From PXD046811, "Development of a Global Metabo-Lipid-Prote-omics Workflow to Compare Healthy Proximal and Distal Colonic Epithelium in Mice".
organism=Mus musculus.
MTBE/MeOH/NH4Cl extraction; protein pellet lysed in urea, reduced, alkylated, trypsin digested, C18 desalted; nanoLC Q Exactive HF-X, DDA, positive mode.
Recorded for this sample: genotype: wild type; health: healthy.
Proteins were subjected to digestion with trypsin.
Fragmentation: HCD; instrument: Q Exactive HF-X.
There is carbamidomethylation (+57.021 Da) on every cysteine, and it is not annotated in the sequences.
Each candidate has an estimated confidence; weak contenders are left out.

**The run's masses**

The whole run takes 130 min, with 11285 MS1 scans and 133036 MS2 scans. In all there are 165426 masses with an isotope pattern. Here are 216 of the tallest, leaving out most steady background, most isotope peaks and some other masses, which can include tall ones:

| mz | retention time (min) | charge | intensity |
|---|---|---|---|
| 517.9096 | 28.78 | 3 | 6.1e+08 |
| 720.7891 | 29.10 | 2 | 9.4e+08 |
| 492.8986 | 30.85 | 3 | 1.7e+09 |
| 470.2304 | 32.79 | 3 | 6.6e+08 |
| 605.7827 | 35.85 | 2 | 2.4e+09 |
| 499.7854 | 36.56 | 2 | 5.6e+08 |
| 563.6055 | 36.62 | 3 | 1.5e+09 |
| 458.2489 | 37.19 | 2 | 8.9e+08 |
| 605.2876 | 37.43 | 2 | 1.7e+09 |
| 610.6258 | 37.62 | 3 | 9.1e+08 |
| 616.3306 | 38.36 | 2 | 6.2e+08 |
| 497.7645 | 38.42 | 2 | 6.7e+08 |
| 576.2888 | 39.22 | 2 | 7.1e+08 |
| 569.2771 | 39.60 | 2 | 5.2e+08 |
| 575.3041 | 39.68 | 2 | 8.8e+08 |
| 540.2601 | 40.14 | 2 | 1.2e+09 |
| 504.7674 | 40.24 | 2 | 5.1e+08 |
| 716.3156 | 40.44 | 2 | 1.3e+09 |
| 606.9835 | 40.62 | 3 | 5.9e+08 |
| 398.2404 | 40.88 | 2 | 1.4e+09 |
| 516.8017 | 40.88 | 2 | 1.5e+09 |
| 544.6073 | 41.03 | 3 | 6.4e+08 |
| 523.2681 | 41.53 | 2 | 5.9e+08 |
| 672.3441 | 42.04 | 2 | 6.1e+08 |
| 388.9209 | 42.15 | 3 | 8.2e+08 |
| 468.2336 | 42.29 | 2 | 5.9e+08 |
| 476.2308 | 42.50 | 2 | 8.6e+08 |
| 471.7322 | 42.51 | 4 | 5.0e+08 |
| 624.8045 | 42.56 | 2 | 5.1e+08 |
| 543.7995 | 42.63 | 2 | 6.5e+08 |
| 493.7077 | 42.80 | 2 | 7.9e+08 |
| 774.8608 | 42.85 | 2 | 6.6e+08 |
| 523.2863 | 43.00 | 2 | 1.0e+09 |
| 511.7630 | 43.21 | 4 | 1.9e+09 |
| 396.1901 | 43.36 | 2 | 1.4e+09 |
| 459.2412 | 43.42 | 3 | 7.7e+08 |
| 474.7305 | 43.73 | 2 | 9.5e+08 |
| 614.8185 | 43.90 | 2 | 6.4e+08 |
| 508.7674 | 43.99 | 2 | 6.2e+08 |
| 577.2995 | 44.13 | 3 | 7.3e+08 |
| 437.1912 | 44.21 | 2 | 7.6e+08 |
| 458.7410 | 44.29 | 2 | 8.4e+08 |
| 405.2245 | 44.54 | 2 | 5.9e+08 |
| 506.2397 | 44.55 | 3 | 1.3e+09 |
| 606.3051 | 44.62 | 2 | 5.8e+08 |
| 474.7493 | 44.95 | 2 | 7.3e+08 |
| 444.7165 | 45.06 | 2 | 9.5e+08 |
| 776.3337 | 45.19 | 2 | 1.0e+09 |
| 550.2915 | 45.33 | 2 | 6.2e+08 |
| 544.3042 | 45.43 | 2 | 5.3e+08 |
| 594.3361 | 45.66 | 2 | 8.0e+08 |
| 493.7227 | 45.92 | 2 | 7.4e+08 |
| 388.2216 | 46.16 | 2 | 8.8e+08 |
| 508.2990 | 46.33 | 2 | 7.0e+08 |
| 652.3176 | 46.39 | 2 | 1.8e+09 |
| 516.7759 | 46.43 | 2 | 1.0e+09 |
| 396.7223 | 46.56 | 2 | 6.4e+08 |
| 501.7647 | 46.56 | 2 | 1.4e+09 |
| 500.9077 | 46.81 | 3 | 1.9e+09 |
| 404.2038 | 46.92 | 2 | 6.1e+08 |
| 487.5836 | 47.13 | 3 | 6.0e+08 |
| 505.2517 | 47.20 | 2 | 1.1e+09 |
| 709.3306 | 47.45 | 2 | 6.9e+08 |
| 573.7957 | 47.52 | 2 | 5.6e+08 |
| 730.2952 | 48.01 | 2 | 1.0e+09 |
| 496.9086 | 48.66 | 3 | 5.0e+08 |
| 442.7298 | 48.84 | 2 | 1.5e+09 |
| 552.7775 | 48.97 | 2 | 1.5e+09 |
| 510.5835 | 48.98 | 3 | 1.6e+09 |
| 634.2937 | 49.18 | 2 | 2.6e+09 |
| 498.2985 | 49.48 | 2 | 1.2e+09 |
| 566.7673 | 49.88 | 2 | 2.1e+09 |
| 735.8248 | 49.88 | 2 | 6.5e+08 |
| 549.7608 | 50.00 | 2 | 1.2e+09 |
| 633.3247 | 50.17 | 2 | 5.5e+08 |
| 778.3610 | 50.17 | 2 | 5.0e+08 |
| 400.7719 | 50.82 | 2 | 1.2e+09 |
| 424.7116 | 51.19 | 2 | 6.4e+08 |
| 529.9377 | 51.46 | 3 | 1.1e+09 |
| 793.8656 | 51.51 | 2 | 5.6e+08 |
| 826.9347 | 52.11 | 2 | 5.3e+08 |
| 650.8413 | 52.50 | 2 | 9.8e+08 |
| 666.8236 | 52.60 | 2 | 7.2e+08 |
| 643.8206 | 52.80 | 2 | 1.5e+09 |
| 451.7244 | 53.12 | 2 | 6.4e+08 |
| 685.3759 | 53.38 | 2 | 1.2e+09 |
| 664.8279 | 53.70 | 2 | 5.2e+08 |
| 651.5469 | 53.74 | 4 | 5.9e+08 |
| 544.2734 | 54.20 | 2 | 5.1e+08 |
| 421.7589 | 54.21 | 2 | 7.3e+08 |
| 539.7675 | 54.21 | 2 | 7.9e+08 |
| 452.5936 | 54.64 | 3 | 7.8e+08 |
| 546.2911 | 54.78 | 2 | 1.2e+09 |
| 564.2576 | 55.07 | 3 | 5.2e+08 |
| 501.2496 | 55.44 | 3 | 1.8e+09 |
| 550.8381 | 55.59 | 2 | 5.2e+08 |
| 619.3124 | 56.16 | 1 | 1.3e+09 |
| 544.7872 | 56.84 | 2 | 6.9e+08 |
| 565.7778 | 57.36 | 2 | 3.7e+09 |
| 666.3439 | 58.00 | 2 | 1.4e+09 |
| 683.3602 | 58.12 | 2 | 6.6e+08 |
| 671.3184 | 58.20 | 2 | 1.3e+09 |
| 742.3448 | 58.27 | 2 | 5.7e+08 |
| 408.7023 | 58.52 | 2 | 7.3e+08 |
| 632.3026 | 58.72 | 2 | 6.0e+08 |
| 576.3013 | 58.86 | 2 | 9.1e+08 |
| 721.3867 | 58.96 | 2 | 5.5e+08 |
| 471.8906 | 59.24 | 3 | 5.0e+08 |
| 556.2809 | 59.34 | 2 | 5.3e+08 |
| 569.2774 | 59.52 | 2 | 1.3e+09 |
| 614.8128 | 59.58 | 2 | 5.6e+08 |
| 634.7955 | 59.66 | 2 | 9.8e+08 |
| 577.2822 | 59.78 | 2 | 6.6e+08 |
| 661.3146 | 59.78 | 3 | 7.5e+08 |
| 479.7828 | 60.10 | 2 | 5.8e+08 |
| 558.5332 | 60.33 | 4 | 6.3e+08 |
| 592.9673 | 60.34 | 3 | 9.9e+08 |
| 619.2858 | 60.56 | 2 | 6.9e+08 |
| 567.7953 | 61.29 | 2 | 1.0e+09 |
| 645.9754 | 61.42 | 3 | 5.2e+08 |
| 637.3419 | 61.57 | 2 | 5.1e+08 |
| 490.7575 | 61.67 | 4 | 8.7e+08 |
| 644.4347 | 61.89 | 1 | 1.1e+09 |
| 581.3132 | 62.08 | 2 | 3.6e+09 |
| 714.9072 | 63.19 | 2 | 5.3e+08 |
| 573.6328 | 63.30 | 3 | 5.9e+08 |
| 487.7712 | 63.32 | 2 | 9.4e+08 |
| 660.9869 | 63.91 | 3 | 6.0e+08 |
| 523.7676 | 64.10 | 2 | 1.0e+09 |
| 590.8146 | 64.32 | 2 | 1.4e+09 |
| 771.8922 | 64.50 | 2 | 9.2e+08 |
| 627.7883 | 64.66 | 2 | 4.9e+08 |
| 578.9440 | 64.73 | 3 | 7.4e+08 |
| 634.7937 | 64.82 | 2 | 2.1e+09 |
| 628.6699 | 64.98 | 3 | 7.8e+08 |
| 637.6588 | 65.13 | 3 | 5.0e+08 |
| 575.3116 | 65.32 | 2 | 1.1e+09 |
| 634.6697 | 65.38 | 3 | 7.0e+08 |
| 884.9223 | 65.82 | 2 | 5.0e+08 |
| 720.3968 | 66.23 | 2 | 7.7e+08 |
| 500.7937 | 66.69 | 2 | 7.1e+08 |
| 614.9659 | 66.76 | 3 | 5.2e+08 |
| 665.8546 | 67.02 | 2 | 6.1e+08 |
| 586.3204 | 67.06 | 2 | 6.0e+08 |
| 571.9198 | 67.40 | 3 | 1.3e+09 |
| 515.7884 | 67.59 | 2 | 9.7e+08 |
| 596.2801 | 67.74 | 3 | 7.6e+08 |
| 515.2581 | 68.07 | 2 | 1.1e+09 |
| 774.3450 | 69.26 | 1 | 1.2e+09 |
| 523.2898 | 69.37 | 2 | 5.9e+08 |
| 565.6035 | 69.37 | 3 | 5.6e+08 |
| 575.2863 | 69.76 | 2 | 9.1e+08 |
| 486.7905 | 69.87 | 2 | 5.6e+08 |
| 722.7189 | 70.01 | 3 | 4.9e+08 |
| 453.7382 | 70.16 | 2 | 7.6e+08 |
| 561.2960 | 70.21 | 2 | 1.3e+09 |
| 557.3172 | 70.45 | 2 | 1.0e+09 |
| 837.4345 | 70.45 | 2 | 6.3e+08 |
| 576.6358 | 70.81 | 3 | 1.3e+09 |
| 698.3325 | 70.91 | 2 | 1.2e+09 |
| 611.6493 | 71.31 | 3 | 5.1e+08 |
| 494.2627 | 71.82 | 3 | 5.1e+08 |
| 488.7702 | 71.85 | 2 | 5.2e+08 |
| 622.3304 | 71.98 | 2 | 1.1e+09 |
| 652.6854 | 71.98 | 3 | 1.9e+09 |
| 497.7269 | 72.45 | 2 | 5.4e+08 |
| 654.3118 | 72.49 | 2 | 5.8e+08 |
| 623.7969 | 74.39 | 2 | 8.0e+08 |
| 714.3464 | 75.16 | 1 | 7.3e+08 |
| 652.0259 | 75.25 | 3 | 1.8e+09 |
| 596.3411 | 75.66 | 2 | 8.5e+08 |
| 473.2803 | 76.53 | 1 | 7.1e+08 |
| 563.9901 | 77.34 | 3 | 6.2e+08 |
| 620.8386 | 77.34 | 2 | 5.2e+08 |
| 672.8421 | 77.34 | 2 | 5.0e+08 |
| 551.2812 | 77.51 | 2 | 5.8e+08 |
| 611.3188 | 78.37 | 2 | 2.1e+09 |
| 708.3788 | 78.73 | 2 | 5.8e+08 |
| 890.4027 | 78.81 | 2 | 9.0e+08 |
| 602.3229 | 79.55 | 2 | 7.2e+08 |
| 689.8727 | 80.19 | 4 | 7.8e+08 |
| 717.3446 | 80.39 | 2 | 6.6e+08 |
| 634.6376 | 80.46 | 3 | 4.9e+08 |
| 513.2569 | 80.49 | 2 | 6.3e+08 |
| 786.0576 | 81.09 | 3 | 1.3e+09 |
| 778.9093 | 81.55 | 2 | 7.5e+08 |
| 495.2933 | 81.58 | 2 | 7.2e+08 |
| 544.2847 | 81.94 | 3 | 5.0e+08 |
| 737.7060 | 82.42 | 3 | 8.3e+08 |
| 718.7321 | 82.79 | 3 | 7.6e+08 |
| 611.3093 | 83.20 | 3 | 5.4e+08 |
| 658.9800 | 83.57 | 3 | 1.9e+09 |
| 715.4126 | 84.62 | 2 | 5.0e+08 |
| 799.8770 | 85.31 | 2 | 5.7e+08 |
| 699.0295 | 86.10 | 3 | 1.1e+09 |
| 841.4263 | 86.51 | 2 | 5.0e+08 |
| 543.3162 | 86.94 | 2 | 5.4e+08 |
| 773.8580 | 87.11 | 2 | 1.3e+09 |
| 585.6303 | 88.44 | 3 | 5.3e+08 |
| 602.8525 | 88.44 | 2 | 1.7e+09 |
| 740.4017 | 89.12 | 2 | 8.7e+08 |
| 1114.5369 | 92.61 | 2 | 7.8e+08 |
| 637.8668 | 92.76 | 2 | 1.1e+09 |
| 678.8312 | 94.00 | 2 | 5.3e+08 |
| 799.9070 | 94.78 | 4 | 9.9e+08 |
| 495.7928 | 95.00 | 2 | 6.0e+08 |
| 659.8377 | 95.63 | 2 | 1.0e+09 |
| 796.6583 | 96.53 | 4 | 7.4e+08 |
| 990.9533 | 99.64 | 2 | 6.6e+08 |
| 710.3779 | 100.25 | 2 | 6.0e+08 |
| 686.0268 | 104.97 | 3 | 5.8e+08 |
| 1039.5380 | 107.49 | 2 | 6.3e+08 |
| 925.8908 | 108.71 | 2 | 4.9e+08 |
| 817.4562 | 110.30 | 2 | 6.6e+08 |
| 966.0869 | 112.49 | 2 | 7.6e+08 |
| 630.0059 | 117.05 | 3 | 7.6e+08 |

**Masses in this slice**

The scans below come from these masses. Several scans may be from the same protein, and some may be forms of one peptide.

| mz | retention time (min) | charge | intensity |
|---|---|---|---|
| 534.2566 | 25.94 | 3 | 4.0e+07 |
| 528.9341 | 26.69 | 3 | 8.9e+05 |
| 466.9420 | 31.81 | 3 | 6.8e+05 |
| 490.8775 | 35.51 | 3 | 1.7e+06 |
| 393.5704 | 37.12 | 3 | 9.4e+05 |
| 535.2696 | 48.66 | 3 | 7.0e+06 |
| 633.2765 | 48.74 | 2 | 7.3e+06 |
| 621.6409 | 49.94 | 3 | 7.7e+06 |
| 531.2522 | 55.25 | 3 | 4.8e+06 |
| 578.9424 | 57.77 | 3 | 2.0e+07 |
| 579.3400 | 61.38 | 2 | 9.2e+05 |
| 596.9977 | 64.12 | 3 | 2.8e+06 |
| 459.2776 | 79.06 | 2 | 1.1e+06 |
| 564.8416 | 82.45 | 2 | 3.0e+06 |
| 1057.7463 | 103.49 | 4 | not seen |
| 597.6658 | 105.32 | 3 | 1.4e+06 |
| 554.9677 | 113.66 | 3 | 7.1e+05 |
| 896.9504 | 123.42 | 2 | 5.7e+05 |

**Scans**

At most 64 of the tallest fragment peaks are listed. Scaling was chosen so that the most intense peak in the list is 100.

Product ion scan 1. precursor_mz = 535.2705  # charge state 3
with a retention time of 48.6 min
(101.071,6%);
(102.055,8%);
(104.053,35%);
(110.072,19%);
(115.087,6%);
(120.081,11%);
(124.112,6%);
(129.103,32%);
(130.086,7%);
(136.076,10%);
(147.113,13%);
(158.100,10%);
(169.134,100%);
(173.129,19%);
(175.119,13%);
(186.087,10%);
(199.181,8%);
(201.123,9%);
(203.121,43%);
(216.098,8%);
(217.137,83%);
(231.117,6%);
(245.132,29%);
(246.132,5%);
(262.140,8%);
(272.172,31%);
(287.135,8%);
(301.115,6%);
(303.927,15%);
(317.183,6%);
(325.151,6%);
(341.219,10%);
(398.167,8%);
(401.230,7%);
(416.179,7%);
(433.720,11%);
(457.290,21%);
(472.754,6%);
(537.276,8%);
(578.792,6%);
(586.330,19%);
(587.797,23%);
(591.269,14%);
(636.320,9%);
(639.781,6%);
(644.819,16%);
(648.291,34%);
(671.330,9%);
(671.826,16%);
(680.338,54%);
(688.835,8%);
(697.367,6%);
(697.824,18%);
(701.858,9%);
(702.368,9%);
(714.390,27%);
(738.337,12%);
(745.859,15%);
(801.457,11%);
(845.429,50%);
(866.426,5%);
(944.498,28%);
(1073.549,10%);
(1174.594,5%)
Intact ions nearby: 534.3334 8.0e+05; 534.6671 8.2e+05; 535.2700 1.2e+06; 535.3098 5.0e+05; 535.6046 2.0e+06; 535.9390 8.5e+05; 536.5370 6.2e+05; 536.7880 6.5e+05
Interpretation: LMANTEVMQEGKPR
Posterior probability: 99%
From: Caspase-14 (Casp14, O89094), a common contaminant
Fragment annotation:
Q immonium: 101.071
E immonium: 102.055
M immonium: 104.053
y1: 175.119
internal AN: 186.087
internal VM-28: 203.121
internal NT: 216.098
a2: 217.137
internal VM: 231.117
b2: 245.132
y2: 272.172
internal ANT: 287.135
internal ANTE: 416.179
y4: 457.290
y8(2+): 472.754
y9(2+): 537.276
y10-18(2+): 578.792
y5: 586.330
y10(2+): 587.797
y11(2+): 644.819
y12-18(2+): 671.330
y12-17(2+): 671.826
y12(2+): 680.338
y6-17: 697.367
y6: 714.390
y13(2+): 745.859
y7: 845.429
y8: 944.498
y9: 1073.549
y10: 1174.594

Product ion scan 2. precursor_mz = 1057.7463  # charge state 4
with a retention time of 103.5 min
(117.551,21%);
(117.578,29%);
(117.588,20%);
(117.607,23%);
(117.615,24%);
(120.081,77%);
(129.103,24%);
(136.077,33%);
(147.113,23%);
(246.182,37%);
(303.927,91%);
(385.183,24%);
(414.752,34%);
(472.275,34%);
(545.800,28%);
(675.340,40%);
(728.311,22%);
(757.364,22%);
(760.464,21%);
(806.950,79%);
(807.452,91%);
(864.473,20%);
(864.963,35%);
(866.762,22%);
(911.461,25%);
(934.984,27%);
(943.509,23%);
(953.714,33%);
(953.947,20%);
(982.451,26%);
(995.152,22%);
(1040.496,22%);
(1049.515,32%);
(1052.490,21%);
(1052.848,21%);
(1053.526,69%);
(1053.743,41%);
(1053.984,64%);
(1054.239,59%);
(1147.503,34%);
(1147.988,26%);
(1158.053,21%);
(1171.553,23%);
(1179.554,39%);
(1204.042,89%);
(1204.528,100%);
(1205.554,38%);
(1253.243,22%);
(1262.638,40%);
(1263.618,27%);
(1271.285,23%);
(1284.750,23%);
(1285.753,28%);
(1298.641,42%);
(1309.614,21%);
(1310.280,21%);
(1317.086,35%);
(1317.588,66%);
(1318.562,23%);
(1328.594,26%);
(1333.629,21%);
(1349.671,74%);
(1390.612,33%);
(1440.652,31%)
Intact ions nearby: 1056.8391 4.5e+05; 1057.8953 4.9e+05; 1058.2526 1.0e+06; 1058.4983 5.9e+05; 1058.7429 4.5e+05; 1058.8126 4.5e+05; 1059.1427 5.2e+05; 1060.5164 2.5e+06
Interpretation: ACADGGANHLYDLTEGERESFLPEFVSGDFDSIRPEVK
Posterior probability: 90%
From: Thiamine pyrophosphokinase 1 (Tpk1, Q9R0M5)
Fragment annotation:
F immonium: 120.081
y1-18: 129.103
Y immonium: 136.077
y1: 147.113
y2: 246.182
y7(2+): 414.752
y4: 472.275
y9(2+): 545.800
y12(2+): 675.340
y16(2+): 911.461
y8: 943.509
y26(3+): 995.152
b21(2+): 1147.503
b22(2+): 1204.042
y11: 1262.638
b24(2+): 1317.086
b24(2+) M+1: 1317.588
y12: 1349.671
b25(2+): 1390.612

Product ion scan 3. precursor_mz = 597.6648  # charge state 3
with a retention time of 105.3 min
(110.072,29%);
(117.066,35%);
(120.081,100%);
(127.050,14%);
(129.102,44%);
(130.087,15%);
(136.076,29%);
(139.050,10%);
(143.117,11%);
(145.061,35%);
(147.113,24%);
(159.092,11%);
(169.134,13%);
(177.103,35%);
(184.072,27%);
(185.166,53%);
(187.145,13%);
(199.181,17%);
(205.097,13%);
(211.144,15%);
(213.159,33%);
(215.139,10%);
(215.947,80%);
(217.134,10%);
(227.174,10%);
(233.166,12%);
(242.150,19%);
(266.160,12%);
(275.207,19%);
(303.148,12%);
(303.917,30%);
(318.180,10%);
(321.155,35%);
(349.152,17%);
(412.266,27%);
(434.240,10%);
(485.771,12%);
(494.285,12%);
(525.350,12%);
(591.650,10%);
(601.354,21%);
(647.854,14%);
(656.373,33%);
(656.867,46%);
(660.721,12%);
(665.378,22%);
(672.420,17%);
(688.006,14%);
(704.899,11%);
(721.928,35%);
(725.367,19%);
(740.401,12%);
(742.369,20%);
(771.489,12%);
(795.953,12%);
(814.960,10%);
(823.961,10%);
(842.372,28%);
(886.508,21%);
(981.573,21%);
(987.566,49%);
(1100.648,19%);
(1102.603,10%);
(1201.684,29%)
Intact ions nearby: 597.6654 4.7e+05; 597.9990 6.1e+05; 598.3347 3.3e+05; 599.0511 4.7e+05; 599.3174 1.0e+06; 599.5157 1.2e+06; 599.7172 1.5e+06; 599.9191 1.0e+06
Interpretation: GSGFIQTLTDVFIHKK
Posterior probability: 99%
From: Caspase-14 (Casp14, O89094), a common contaminant
Fragment annotation:
H immonium: 110.072
a2: 117.066
F immonium: 120.081
b2-18: 127.050
y1-18: 129.102
y1-17: 130.087
b2: 145.061
y1: 147.113
internal GF-28: 177.103
b3-18: 184.072
internal TL-28: 187.145
internal GF: 205.097
internal TL: 215.139
internal IQ: 242.150
internal HK: 266.160
y2: 275.207
internal GFI: 318.180
a4: 321.155
b4: 349.152
y3: 412.266
y8-17(2+): 485.771
y8(2+): 494.285
y4: 525.350
p-18(3+): 591.650
y10(2+): 601.354
y11-18(2+): 656.373
y11-17(2+): 656.867
y11(2+): 665.378
y5: 672.420
y12(2+): 721.928
y6: 771.489
y14-18(2+): 814.960
y14(2+): 823.961
y7: 886.508
y8: 987.566
y9: 1100.648
y10: 1201.684

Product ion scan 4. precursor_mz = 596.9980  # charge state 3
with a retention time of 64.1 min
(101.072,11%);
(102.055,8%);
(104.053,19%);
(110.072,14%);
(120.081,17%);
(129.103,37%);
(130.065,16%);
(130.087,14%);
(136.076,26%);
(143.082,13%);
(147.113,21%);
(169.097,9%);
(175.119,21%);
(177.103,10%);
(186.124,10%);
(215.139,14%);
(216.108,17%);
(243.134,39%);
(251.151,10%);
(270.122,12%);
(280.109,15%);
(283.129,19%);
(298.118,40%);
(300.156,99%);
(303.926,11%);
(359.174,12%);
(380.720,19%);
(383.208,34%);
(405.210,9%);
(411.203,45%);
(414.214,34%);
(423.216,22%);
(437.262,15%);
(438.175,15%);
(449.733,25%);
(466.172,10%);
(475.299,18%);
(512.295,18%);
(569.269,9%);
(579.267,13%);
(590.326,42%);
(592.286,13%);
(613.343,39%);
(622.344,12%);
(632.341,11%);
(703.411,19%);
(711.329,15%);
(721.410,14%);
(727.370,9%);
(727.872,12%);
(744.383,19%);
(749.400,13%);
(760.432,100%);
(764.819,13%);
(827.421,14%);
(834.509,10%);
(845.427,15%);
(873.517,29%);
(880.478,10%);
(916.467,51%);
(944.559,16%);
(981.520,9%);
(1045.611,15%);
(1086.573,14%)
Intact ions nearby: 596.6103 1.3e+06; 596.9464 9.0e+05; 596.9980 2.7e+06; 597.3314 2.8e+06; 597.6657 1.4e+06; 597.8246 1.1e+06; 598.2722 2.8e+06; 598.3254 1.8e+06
Interpretation: RGGLQTMTALGIDTARK
Posterior probability: 99%
From: Integrin alpha-1 (Itga1, Q3V3R4)
Fragment annotation:
Q immonium: 101.072
M immonium: 104.053
y1-18: 129.103
y1-17: 130.087
y1: 147.113
y7(2+): 380.720
b8-18(2+): 414.214
b8(2+): 423.216
y8(2+): 437.262
b9-18(2+): 449.733
y4: 475.299
b5: 512.295
y5: 590.326
b6: 613.343
y6: 703.411
b7: 744.383
y7: 760.432
b8-18: 827.421
b8: 845.427
y8: 873.517
b9: 916.467
y9: 944.559
y10: 1045.611
b11: 1086.573

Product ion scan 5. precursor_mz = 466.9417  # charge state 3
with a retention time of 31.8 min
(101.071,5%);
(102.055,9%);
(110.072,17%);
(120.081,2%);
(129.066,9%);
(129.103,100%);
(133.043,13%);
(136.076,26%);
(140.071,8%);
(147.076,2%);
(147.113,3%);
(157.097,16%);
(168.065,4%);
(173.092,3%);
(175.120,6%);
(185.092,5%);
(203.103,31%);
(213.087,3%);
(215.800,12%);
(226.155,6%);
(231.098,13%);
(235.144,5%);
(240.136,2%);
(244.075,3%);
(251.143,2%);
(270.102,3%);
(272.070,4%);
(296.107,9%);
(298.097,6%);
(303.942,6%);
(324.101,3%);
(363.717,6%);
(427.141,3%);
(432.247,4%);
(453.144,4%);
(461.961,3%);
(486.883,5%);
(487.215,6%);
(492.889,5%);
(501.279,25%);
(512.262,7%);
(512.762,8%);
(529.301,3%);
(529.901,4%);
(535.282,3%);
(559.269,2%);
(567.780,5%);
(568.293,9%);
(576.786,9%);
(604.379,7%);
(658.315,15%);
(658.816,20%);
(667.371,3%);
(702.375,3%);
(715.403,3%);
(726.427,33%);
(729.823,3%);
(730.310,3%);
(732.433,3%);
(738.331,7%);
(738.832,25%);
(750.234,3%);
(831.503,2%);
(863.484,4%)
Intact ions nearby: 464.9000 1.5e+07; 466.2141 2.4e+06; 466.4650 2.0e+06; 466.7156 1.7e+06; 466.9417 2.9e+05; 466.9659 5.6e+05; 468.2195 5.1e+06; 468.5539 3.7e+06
Interpretation: KVNPEVQSTLRK
Posterior probability: 90%
From: Caspase-14 (Casp14, O89094), a common contaminant
Fragment annotation:
Q immonium: 101.071
E immonium: 102.055
y1-18: 129.103
y1: 147.113
y9(2+): 529.301
y5: 604.379
b6: 667.371
y6-17: 715.403
y6: 732.433
y7: 831.503

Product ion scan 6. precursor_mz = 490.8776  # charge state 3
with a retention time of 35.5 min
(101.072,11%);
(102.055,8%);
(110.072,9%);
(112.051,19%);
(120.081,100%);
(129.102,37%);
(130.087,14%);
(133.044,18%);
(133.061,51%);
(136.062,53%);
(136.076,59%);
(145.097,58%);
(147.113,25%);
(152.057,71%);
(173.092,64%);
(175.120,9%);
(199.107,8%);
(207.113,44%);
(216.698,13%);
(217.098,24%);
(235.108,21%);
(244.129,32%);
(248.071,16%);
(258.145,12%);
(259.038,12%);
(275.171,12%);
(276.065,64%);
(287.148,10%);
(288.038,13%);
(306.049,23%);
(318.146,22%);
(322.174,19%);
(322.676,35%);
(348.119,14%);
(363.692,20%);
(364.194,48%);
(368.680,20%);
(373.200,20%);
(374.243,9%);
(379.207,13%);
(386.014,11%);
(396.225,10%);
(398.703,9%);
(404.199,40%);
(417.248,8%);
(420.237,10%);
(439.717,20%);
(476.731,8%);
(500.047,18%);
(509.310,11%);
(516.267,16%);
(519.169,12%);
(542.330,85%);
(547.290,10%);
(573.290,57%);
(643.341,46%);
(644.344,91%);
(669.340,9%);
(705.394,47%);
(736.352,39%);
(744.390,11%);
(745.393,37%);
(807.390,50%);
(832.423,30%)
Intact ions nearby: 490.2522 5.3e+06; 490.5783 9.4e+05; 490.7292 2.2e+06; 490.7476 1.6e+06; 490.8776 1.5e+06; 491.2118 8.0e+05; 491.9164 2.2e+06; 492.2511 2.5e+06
Interpretation: CPTCPDACSFKK
Posterior probability: 90%
From: Integrin beta-3 (Itgb3, O54890)
Fragment annotation:
F immonium: 120.081
y1-18: 129.102
y1-17: 130.087
a1: 133.044
y1: 147.113
y8(2+): 476.731
y4: 509.310
b4: 519.169
y5: 669.340

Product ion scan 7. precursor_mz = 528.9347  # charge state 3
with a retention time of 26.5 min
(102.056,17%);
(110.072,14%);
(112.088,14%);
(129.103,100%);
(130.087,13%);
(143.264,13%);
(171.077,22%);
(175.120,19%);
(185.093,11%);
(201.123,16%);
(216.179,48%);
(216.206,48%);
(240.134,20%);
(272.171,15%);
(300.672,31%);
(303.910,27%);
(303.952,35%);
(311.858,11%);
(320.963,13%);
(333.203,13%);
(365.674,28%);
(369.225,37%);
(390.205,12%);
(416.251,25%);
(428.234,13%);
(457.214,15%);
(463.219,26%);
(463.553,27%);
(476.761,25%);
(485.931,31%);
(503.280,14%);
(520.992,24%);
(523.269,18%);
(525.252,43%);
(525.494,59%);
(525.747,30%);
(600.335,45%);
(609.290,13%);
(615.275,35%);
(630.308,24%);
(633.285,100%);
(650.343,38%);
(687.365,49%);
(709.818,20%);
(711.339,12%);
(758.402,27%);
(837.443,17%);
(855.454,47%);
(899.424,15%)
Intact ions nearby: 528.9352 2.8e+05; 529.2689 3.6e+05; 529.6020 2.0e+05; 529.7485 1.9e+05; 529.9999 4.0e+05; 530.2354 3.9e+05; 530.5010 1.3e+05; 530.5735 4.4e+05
Interpretation: KSQSDSPPASPSPTAK
Posterior probability: 90%
From: Protein phosphatase 1, regulatory subunit 12B (Ppp1r12b, A0A571BGD8)
Fragment annotation:
y1-18: 129.103
y1-17: 130.087
y2-17: 201.123
y6(2+): 300.672
b7(2+): 365.674
y4: 416.251
y9(2+): 428.234
y10(2+): 476.761
y5: 503.280
y6: 600.335
b6-18: 615.275
b6: 633.285
y7: 687.365
b15-17(2+): 711.339
y8: 758.402
y9-18: 837.443
y9: 855.454

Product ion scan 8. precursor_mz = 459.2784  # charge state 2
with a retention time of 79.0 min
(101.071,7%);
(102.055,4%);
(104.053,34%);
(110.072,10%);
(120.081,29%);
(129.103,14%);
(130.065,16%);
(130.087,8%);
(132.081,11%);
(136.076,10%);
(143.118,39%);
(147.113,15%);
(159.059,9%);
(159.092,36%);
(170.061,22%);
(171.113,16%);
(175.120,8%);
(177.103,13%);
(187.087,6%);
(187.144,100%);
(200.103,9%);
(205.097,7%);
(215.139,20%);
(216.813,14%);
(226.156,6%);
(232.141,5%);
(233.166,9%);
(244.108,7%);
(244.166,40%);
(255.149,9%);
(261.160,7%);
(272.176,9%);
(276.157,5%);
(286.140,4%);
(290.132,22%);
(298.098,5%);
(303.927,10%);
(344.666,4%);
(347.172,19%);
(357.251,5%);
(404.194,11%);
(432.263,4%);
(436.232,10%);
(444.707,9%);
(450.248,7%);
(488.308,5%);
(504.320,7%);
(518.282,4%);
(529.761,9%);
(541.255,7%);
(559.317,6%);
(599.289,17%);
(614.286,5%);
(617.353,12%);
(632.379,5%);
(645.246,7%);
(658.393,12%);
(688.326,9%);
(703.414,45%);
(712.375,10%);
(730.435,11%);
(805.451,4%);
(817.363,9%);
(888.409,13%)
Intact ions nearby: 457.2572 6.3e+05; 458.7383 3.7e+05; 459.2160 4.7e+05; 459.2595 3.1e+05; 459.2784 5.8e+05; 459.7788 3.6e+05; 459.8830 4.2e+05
Interpretation: TLAQFLPK
Posterior probability: 99%
From: Adhesion G protein-coupled receptor E5 (Adgre5, Q9Z0M6)
Fragment annotation:
Q immonium: 101.071
F immonium: 120.081
y1-18: 129.103
y1-17: 130.087
y1: 147.113
a2: 187.144
b2: 215.139
y2-18: 226.156
y2: 244.166
internal AQF: 347.172
y3: 357.251
y4: 504.320
y5: 632.379
y6: 703.414

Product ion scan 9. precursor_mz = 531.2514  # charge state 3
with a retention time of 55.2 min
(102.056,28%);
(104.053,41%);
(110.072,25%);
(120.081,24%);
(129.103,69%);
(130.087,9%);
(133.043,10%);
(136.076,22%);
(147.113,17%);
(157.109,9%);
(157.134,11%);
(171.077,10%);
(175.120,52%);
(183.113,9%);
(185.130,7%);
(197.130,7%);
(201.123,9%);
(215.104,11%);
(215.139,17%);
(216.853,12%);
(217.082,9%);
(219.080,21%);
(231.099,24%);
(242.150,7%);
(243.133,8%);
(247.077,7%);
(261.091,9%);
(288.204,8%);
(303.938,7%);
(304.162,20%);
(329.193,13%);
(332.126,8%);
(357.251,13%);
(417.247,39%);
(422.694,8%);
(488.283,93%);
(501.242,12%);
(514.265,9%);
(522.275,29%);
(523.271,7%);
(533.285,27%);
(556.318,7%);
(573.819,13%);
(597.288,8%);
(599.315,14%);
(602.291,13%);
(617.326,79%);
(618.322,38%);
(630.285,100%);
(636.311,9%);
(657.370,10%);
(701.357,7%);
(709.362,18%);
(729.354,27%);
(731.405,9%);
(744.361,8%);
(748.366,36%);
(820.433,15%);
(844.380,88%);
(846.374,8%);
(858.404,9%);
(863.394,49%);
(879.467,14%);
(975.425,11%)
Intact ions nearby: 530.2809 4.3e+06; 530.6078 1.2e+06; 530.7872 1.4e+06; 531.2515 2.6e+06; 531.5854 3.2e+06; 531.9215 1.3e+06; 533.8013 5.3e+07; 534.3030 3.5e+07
Interpretation: AREGSEVDMEALER
Posterior probability: 99%
From: Caspase-14 (Casp14, O89094), a common contaminant
Fragment annotation:
E immonium: 102.056
M immonium: 104.053
y1-18: 157.109
internal AL-28: 157.134
y1: 175.120
internal AL: 185.130
internal VD: 215.104
internal LE-28: 215.139
internal SE: 217.082
internal DM-28: 219.080
internal LE: 243.133
internal DM: 247.077
internal ME: 261.091
y2: 304.162
a3: 329.193
internal MEA: 332.126
y3: 417.247
b8(2+): 422.694
y4: 488.283
b5: 501.242
y5-18: 599.315
a6: 602.291
y5: 617.326
b6: 630.285
a7: 701.357
b7: 729.354
y6: 748.366
b8: 844.380
y7-17: 846.374
y7: 863.394
b9: 975.425
Another precursor seems to contribute: KHPDASVNFSEFSK [z=3] - y1 147.113, y5 597.288, b6 636.311, y6 744.361, y7 858.404

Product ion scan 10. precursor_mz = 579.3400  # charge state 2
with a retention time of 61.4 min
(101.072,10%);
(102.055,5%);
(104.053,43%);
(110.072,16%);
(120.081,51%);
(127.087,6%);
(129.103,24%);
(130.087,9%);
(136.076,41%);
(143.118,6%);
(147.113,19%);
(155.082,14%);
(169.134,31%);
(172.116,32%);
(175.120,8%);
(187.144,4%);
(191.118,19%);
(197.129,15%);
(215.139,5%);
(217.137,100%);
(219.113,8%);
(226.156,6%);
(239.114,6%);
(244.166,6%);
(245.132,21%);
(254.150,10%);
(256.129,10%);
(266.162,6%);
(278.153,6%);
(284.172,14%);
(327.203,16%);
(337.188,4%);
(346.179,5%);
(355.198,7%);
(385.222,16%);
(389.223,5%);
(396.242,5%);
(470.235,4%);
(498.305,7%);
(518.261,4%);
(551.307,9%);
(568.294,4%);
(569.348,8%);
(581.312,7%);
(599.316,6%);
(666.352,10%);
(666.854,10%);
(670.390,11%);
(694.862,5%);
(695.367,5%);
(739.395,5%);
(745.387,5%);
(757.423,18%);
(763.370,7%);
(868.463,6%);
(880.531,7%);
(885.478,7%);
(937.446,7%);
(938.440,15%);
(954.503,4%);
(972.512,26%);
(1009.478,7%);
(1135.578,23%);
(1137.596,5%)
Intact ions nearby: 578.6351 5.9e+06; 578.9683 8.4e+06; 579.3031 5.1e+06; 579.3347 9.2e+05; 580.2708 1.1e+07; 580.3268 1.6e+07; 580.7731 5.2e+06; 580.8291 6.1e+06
Interpretation: RIVPEITAMK
Posterior probability: 60%
From: DNA topoisomerase 2-beta (Top2b, Q64511), if the peptide is right
Fragment annotation:
E immonium: 102.055
M immonium: 104.053
y1-18: 129.103
y1-17: 130.087
y1: 147.113
y2: 278.153
b7-18(2+): 396.242
b8: 880.531

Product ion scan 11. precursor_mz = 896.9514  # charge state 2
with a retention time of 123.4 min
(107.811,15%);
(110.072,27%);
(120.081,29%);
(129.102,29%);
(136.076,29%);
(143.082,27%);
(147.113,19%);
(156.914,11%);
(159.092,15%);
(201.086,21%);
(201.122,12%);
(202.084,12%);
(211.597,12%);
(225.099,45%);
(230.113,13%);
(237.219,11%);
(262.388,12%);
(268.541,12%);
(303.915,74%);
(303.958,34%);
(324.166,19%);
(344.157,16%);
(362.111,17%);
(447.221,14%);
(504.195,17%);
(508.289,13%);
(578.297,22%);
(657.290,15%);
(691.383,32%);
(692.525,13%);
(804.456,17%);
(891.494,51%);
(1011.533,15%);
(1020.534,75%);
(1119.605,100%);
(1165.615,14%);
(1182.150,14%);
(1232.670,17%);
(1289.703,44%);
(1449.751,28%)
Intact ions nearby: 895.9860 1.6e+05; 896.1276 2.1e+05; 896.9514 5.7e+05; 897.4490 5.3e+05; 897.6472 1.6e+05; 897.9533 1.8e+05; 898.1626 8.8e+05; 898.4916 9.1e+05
Interpretation: AASNCGIVESILNW[Dioxidation]VK
Posterior probability: 85%
From: DNA topoisomerase 2-beta (Top2b, Q64511)
Fragment annotation:
y1-18: 129.102
b2: 143.082
y1: 147.113
W immonium: 159.092
internal SI: 201.122
internal SN: 202.084
b3: 230.113
b4: 344.157
internal SNC: 362.111
y3-17: 447.221
b5: 504.195
y4: 578.297
y5: 691.383
y6: 804.456
y7: 891.494
y8: 1020.534
y9: 1119.605
y10: 1232.670
y11: 1289.703
y12: 1449.751

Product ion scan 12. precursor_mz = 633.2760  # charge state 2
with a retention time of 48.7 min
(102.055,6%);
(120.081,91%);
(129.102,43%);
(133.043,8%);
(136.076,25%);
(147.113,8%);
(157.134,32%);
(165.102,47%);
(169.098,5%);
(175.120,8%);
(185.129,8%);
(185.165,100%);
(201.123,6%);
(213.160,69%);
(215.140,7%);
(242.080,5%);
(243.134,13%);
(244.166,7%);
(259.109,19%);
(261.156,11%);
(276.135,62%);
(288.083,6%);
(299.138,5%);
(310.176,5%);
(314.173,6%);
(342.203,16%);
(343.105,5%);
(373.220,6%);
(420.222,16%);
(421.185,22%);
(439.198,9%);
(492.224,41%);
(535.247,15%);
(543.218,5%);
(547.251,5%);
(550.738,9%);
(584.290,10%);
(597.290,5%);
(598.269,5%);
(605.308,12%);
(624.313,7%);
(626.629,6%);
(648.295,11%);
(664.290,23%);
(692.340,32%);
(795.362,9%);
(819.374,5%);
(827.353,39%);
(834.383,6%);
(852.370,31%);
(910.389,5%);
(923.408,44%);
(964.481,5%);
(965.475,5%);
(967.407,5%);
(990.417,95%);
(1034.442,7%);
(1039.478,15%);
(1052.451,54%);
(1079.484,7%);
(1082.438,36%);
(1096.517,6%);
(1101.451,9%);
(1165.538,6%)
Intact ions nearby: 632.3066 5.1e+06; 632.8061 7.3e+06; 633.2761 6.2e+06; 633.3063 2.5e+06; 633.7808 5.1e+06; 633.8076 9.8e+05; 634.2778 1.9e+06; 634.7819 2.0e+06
Interpretation: FQYYEDTSGR
Posterior probability: 99%
From: Integrin beta-3 (Itgb3, O54890)
Fragment annotation:
E immonium: 102.055
F immonium: 120.081
Y immonium: 136.076
y1: 175.120
b2-17: 259.109
b2: 276.135
y4: 420.222
b3-18: 421.185
b3: 439.198
y5: 535.247
y9-18(2+): 550.738
y6: 664.290
y7: 827.353
y8: 990.417
y9-17: 1101.451
Another precursor seems to contribute: ALDGDFTEENR [z=2] - b2 185.129, y4 547.251, y5 648.295, y6 795.362, y7 910.389, y8 967.407, y9 1082.438

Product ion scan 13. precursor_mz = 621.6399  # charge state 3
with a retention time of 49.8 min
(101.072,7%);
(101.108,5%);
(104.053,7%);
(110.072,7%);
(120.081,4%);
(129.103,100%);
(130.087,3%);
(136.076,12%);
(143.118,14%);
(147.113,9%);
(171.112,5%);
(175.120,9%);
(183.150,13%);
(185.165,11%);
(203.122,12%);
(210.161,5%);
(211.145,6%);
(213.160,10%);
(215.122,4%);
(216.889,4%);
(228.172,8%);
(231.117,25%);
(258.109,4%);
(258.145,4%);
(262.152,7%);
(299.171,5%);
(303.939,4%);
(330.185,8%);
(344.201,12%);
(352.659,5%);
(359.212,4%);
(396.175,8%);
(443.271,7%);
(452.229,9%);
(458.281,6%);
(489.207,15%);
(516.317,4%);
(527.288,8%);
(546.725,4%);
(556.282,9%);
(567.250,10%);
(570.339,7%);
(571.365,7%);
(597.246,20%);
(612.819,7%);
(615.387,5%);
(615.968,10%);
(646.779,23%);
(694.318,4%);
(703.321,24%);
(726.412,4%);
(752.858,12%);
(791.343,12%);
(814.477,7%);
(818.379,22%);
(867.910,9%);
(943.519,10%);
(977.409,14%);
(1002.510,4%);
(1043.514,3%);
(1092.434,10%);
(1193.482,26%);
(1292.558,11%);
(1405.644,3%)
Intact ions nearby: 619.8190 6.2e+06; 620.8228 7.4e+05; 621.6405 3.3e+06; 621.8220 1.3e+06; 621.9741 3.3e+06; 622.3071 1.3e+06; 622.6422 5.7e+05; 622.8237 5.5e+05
Interpretation: KVMVIVTDGESHDNYR
Posterior probability: 99%
From: Integrin alpha-1 (Itga1, Q3V3R4)
Fragment annotation:
a1: 101.108
M immonium: 104.053
H immonium: 110.072
Y immonium: 136.076
y1: 175.120
internal VI-28: 185.165
internal VM-28: 203.122
b2-18: 210.161
b2-17: 211.145
internal VI: 213.160
b2: 228.172
internal VM: 231.117
internal VMV: 330.185
internal MVI: 344.201
y5(2+): 352.659
b3: 359.212
y6(2+): 396.175
internal VMVI: 443.271
y3: 452.229
b4: 458.281
y8(2+): 489.207
y9(2+): 546.725
y4: 567.250
b5: 571.365
y10(2+): 597.246
p-17(3+): 615.968
y11(2+): 646.779
y12-18(2+): 694.318
y12(2+): 703.321
y13(2+): 752.858
y6: 791.343
y14(2+): 818.379
y15(2+): 867.910
b9: 943.519
y8: 977.409
y9: 1092.434
y10: 1193.482
y11: 1292.558
y12: 1405.644
Another precursor seems to contribute: GIQEAQVQLQK [z=2] - y1 147.113, b2 171.112, b3 299.171, y4 516.317, y5 615.387, y7 814.477

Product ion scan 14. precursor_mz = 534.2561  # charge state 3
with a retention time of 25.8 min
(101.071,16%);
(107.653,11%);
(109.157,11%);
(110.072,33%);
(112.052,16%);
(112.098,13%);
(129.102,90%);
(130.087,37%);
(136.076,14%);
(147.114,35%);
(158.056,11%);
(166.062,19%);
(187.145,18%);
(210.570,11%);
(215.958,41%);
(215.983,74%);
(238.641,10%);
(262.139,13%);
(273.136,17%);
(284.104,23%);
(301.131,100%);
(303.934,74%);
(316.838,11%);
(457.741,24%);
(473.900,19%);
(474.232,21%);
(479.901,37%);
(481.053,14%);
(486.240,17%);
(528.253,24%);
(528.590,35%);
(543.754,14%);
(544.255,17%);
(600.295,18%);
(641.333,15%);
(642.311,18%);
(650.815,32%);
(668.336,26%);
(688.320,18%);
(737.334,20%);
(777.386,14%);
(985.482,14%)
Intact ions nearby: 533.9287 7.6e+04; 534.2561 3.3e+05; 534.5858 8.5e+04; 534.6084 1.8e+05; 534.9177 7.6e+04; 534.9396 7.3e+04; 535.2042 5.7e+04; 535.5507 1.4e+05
Interpretation: no peptide assigned

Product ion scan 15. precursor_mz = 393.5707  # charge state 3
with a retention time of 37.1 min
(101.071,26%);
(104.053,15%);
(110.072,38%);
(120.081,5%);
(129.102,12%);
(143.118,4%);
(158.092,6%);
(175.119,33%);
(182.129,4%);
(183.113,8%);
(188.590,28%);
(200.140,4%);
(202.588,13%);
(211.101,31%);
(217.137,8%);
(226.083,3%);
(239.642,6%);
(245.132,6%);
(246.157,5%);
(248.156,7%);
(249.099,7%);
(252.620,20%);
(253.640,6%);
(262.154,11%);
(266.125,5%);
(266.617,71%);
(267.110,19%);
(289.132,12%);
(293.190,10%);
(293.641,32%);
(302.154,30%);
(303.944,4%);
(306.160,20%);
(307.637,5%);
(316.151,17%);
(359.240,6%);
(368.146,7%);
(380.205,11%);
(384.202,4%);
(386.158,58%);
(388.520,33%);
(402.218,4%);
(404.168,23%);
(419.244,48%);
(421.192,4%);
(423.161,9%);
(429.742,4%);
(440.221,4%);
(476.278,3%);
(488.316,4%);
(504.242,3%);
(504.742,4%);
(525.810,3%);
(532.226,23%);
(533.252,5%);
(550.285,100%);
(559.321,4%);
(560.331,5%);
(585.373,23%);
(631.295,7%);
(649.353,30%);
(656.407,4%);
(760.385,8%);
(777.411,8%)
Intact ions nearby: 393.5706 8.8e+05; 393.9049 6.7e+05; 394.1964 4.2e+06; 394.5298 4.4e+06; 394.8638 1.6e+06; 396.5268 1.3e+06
Interpretation: KVASHAPSLLR
Posterior probability: 90%
From: BH3-interacting domain death agonist (Bid, P70444)
Fragment annotation:
H immonium: 110.072
y1-17: 158.092
y1: 175.119
b5-17(2+): 253.640
b5(2+): 262.154
y5(2+): 293.190
y9(2+): 476.278
y4: 488.316
y10(2+): 525.810
y5: 585.373
y6: 656.407
Another precursor seems to contribute: HEHQVMLMR [z=3] - b2 267.110, y2 306.160, b3 404.168, y3 419.244, b4 532.226, y4 550.285, b5 631.295, y5 649.353, y6 777.411

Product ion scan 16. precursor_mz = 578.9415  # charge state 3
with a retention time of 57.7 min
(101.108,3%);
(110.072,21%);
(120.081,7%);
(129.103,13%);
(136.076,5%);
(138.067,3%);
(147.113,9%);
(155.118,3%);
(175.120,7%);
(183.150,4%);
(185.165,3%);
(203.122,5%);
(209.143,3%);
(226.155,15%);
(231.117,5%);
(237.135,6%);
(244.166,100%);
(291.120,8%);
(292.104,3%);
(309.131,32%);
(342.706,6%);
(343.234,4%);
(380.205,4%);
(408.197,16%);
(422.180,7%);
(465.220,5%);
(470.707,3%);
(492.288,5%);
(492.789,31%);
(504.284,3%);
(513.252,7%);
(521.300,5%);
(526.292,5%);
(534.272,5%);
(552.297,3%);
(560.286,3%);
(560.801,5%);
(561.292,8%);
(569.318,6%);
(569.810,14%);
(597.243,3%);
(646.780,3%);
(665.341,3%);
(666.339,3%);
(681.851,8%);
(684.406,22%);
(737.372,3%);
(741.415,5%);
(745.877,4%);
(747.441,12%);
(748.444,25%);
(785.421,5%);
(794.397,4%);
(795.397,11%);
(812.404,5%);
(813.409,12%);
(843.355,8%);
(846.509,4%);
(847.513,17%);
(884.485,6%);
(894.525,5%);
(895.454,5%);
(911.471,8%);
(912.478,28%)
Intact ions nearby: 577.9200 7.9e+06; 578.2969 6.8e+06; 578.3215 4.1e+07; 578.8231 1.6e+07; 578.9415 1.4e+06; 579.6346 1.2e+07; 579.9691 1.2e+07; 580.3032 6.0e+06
Against scan 13, the neutral mass is about 128.10 Da lighter. Shared peaks include that scan's y1, y10(2+) and y11(2+). Moved by the same mass: that scan's b3 to 231.117 (b2 here).
Interpretation: VMVIVTDGESHDNYR
Posterior probability: 90%
From: Integrin alpha-1 (Itga1, Q3V3R4)
Fragment annotation:
H immonium: 110.072
Y immonium: 136.076
y1: 175.120
a2: 203.122
b2: 231.117
y10(2+): 597.243
y11(2+): 646.780

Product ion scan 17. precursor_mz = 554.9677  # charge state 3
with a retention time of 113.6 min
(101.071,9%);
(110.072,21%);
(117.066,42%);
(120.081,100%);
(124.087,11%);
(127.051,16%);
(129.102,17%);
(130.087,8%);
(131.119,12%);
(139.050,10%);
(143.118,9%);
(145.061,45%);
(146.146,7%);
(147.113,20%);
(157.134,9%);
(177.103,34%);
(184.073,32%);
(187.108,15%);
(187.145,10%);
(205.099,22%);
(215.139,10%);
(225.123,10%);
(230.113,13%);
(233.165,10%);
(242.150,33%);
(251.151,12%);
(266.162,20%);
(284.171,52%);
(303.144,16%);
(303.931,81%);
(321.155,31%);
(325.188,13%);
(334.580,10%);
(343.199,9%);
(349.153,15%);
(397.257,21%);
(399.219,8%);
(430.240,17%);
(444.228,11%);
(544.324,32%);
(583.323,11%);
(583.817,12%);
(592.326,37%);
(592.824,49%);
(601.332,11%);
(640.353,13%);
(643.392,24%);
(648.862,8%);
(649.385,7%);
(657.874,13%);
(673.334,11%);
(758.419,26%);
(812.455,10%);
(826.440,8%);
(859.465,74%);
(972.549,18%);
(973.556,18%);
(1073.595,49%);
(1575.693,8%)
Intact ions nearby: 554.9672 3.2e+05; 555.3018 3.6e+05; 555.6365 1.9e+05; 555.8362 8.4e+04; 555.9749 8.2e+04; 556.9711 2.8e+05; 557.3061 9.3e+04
Against scan 3, this peptide measures about 128.09 Da lighter. Recurring here: scan 3's b2, b4 and y1. Shifted by that mass: scan 3's y3 to 284.171 (y2 here), y4 to 397.257 (y3 here), y5 to 544.324 (y4 here), y6 to 643.392 (y5 here), y7 to 758.419 (y6 here).
Interpretation: GSGFIQTLTDVFIHK
Posterior probability: 99%
From: Caspase-14 (Casp14, O89094), a common contaminant
Fragment annotation:
Q immonium: 101.071
H immonium: 110.072
a2: 117.066
F immonium: 120.081
b2-18: 127.051
y1-18: 129.102
y1-17: 130.087
b2: 145.061
y1: 147.113
internal GF-28: 177.103
b3-18: 184.073
internal TL-28: 187.145
internal GF: 205.099
internal TL: 215.139
internal QT: 230.113
internal IQ: 242.150
internal IH: 251.151
y2-18: 266.162
y2: 284.171
a4: 321.155
internal IQT-18: 325.188
internal IQT: 343.199
b4: 349.153
y3: 397.257
y7(2+): 430.240
b5-18: 444.228
y4: 544.324
y10-18(2+): 592.326
y10-17(2+): 592.824
y10(2+): 601.332
y5: 643.392
y11(2+): 657.874
b7-18: 673.334
y6: 758.419
y7: 859.465
y8: 972.549
y8 M+1: 973.556
y9: 1073.595

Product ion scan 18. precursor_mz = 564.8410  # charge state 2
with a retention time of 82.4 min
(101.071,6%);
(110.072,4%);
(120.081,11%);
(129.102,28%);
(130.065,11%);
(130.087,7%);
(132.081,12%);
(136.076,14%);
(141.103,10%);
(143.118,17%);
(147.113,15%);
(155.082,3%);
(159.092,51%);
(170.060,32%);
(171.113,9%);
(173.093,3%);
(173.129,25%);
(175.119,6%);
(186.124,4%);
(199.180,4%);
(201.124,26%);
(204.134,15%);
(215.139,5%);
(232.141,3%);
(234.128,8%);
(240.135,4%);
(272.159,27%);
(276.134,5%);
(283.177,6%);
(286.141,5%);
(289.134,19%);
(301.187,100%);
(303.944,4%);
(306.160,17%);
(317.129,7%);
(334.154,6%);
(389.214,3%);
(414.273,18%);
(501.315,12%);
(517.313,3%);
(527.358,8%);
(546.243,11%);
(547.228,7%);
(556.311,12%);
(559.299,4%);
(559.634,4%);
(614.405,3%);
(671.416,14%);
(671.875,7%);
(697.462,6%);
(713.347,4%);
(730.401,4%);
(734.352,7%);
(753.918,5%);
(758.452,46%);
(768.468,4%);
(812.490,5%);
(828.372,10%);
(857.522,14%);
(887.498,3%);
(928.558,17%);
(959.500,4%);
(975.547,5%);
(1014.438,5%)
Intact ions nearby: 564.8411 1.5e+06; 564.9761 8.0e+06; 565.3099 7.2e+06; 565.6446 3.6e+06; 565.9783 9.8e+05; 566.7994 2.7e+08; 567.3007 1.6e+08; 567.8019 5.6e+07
Interpretation: SLAVSGLGVIGR
Posterior probability: 99%
From: DNA topoisomerase 2-beta (Top2b, Q64511)
Fragment annotation:
a2: 173.129
y1: 175.119
b2: 201.124
y2: 232.141
b3: 272.159
y5: 501.315
y6: 614.405
y7: 671.416
y8: 758.452
y9: 857.522
y10: 928.558
Another precursor seems to contribute: WFQQKYDGIILPGK [z=3] - y1 147.113, y2 204.134, y3 301.187, b2 334.154, y4 414.273, y5 527.358, y7 697.462, y8 812.490, y9 975.547

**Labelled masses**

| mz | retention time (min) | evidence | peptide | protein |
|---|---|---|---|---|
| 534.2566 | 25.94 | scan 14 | no label | - |
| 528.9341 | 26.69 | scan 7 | KSQSDSPPASPSPTAK | Ppp1r12b |
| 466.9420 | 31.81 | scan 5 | KVNPEVQSTLRK | Casp14, a contaminant |
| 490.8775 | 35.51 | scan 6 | CPTCPDACSFKK | Itgb3 |
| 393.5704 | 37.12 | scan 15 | KVASHAPSLLR | Bid |
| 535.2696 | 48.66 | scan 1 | LMANTEVMQEGKPR | Casp14, a contaminant |
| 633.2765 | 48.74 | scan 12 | FQYYEDTSGR | Itgb3 |
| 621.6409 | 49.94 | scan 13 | KVMVIVTDGESHDNYR | Itga1 |
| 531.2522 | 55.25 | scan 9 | AREGSEVDMEALER | Casp14, a contaminant |
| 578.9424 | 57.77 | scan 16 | VMVIVTDGESHDNYR | Itga1 |
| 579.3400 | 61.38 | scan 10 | RIVPEITAMK (uncertain) | Top2b, if the peptide is right |
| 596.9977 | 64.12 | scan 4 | RGGLQTMTALGIDTARK | Itga1 |
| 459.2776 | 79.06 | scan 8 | TLAQFLPK | Adgre5 |
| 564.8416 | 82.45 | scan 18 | SLAVSGLGVIGR | Top2b |
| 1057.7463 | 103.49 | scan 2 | ACADGGANHLYDLTEGERESFLPEFVSGDFDSIRPEVK | Tpk1 |
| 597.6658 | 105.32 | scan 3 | GSGFIQTLTDVFIHKK | Casp14, a contaminant |
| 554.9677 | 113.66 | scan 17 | GSGFIQTLTDVFIHK | Casp14, a contaminant |
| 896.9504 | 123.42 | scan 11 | AASNCGIVESILNW[Dioxidation]VK | Top2b |

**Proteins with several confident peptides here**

- Scans 1, 3, 5, 9 and 17: 5 peptides of Caspase-14 (Casp14, O89094), a common contaminant. These scans cover residues 32-45, 199-214 and 227-252 of its 257 residues.
- Scans 4, 13 and 16: 3 peptides of Integrin alpha-1 (Itga1, Q3V3R4). These scans cover residues 243-259 and 274-289 of its 1179 residues.
- Scans 6 and 12: 2 peptides of Integrin beta-3 (Itgb3, O54890). These scans cover residues 626-637 and 692-701 of its 787 residues.
- Scans 11 and 18: 2 peptides of DNA topoisomerase 2-beta (Top2b, Q64511). These scans cover residues 410-425 and 476-487 of its 1612 residues. Scan 10 may belong here too.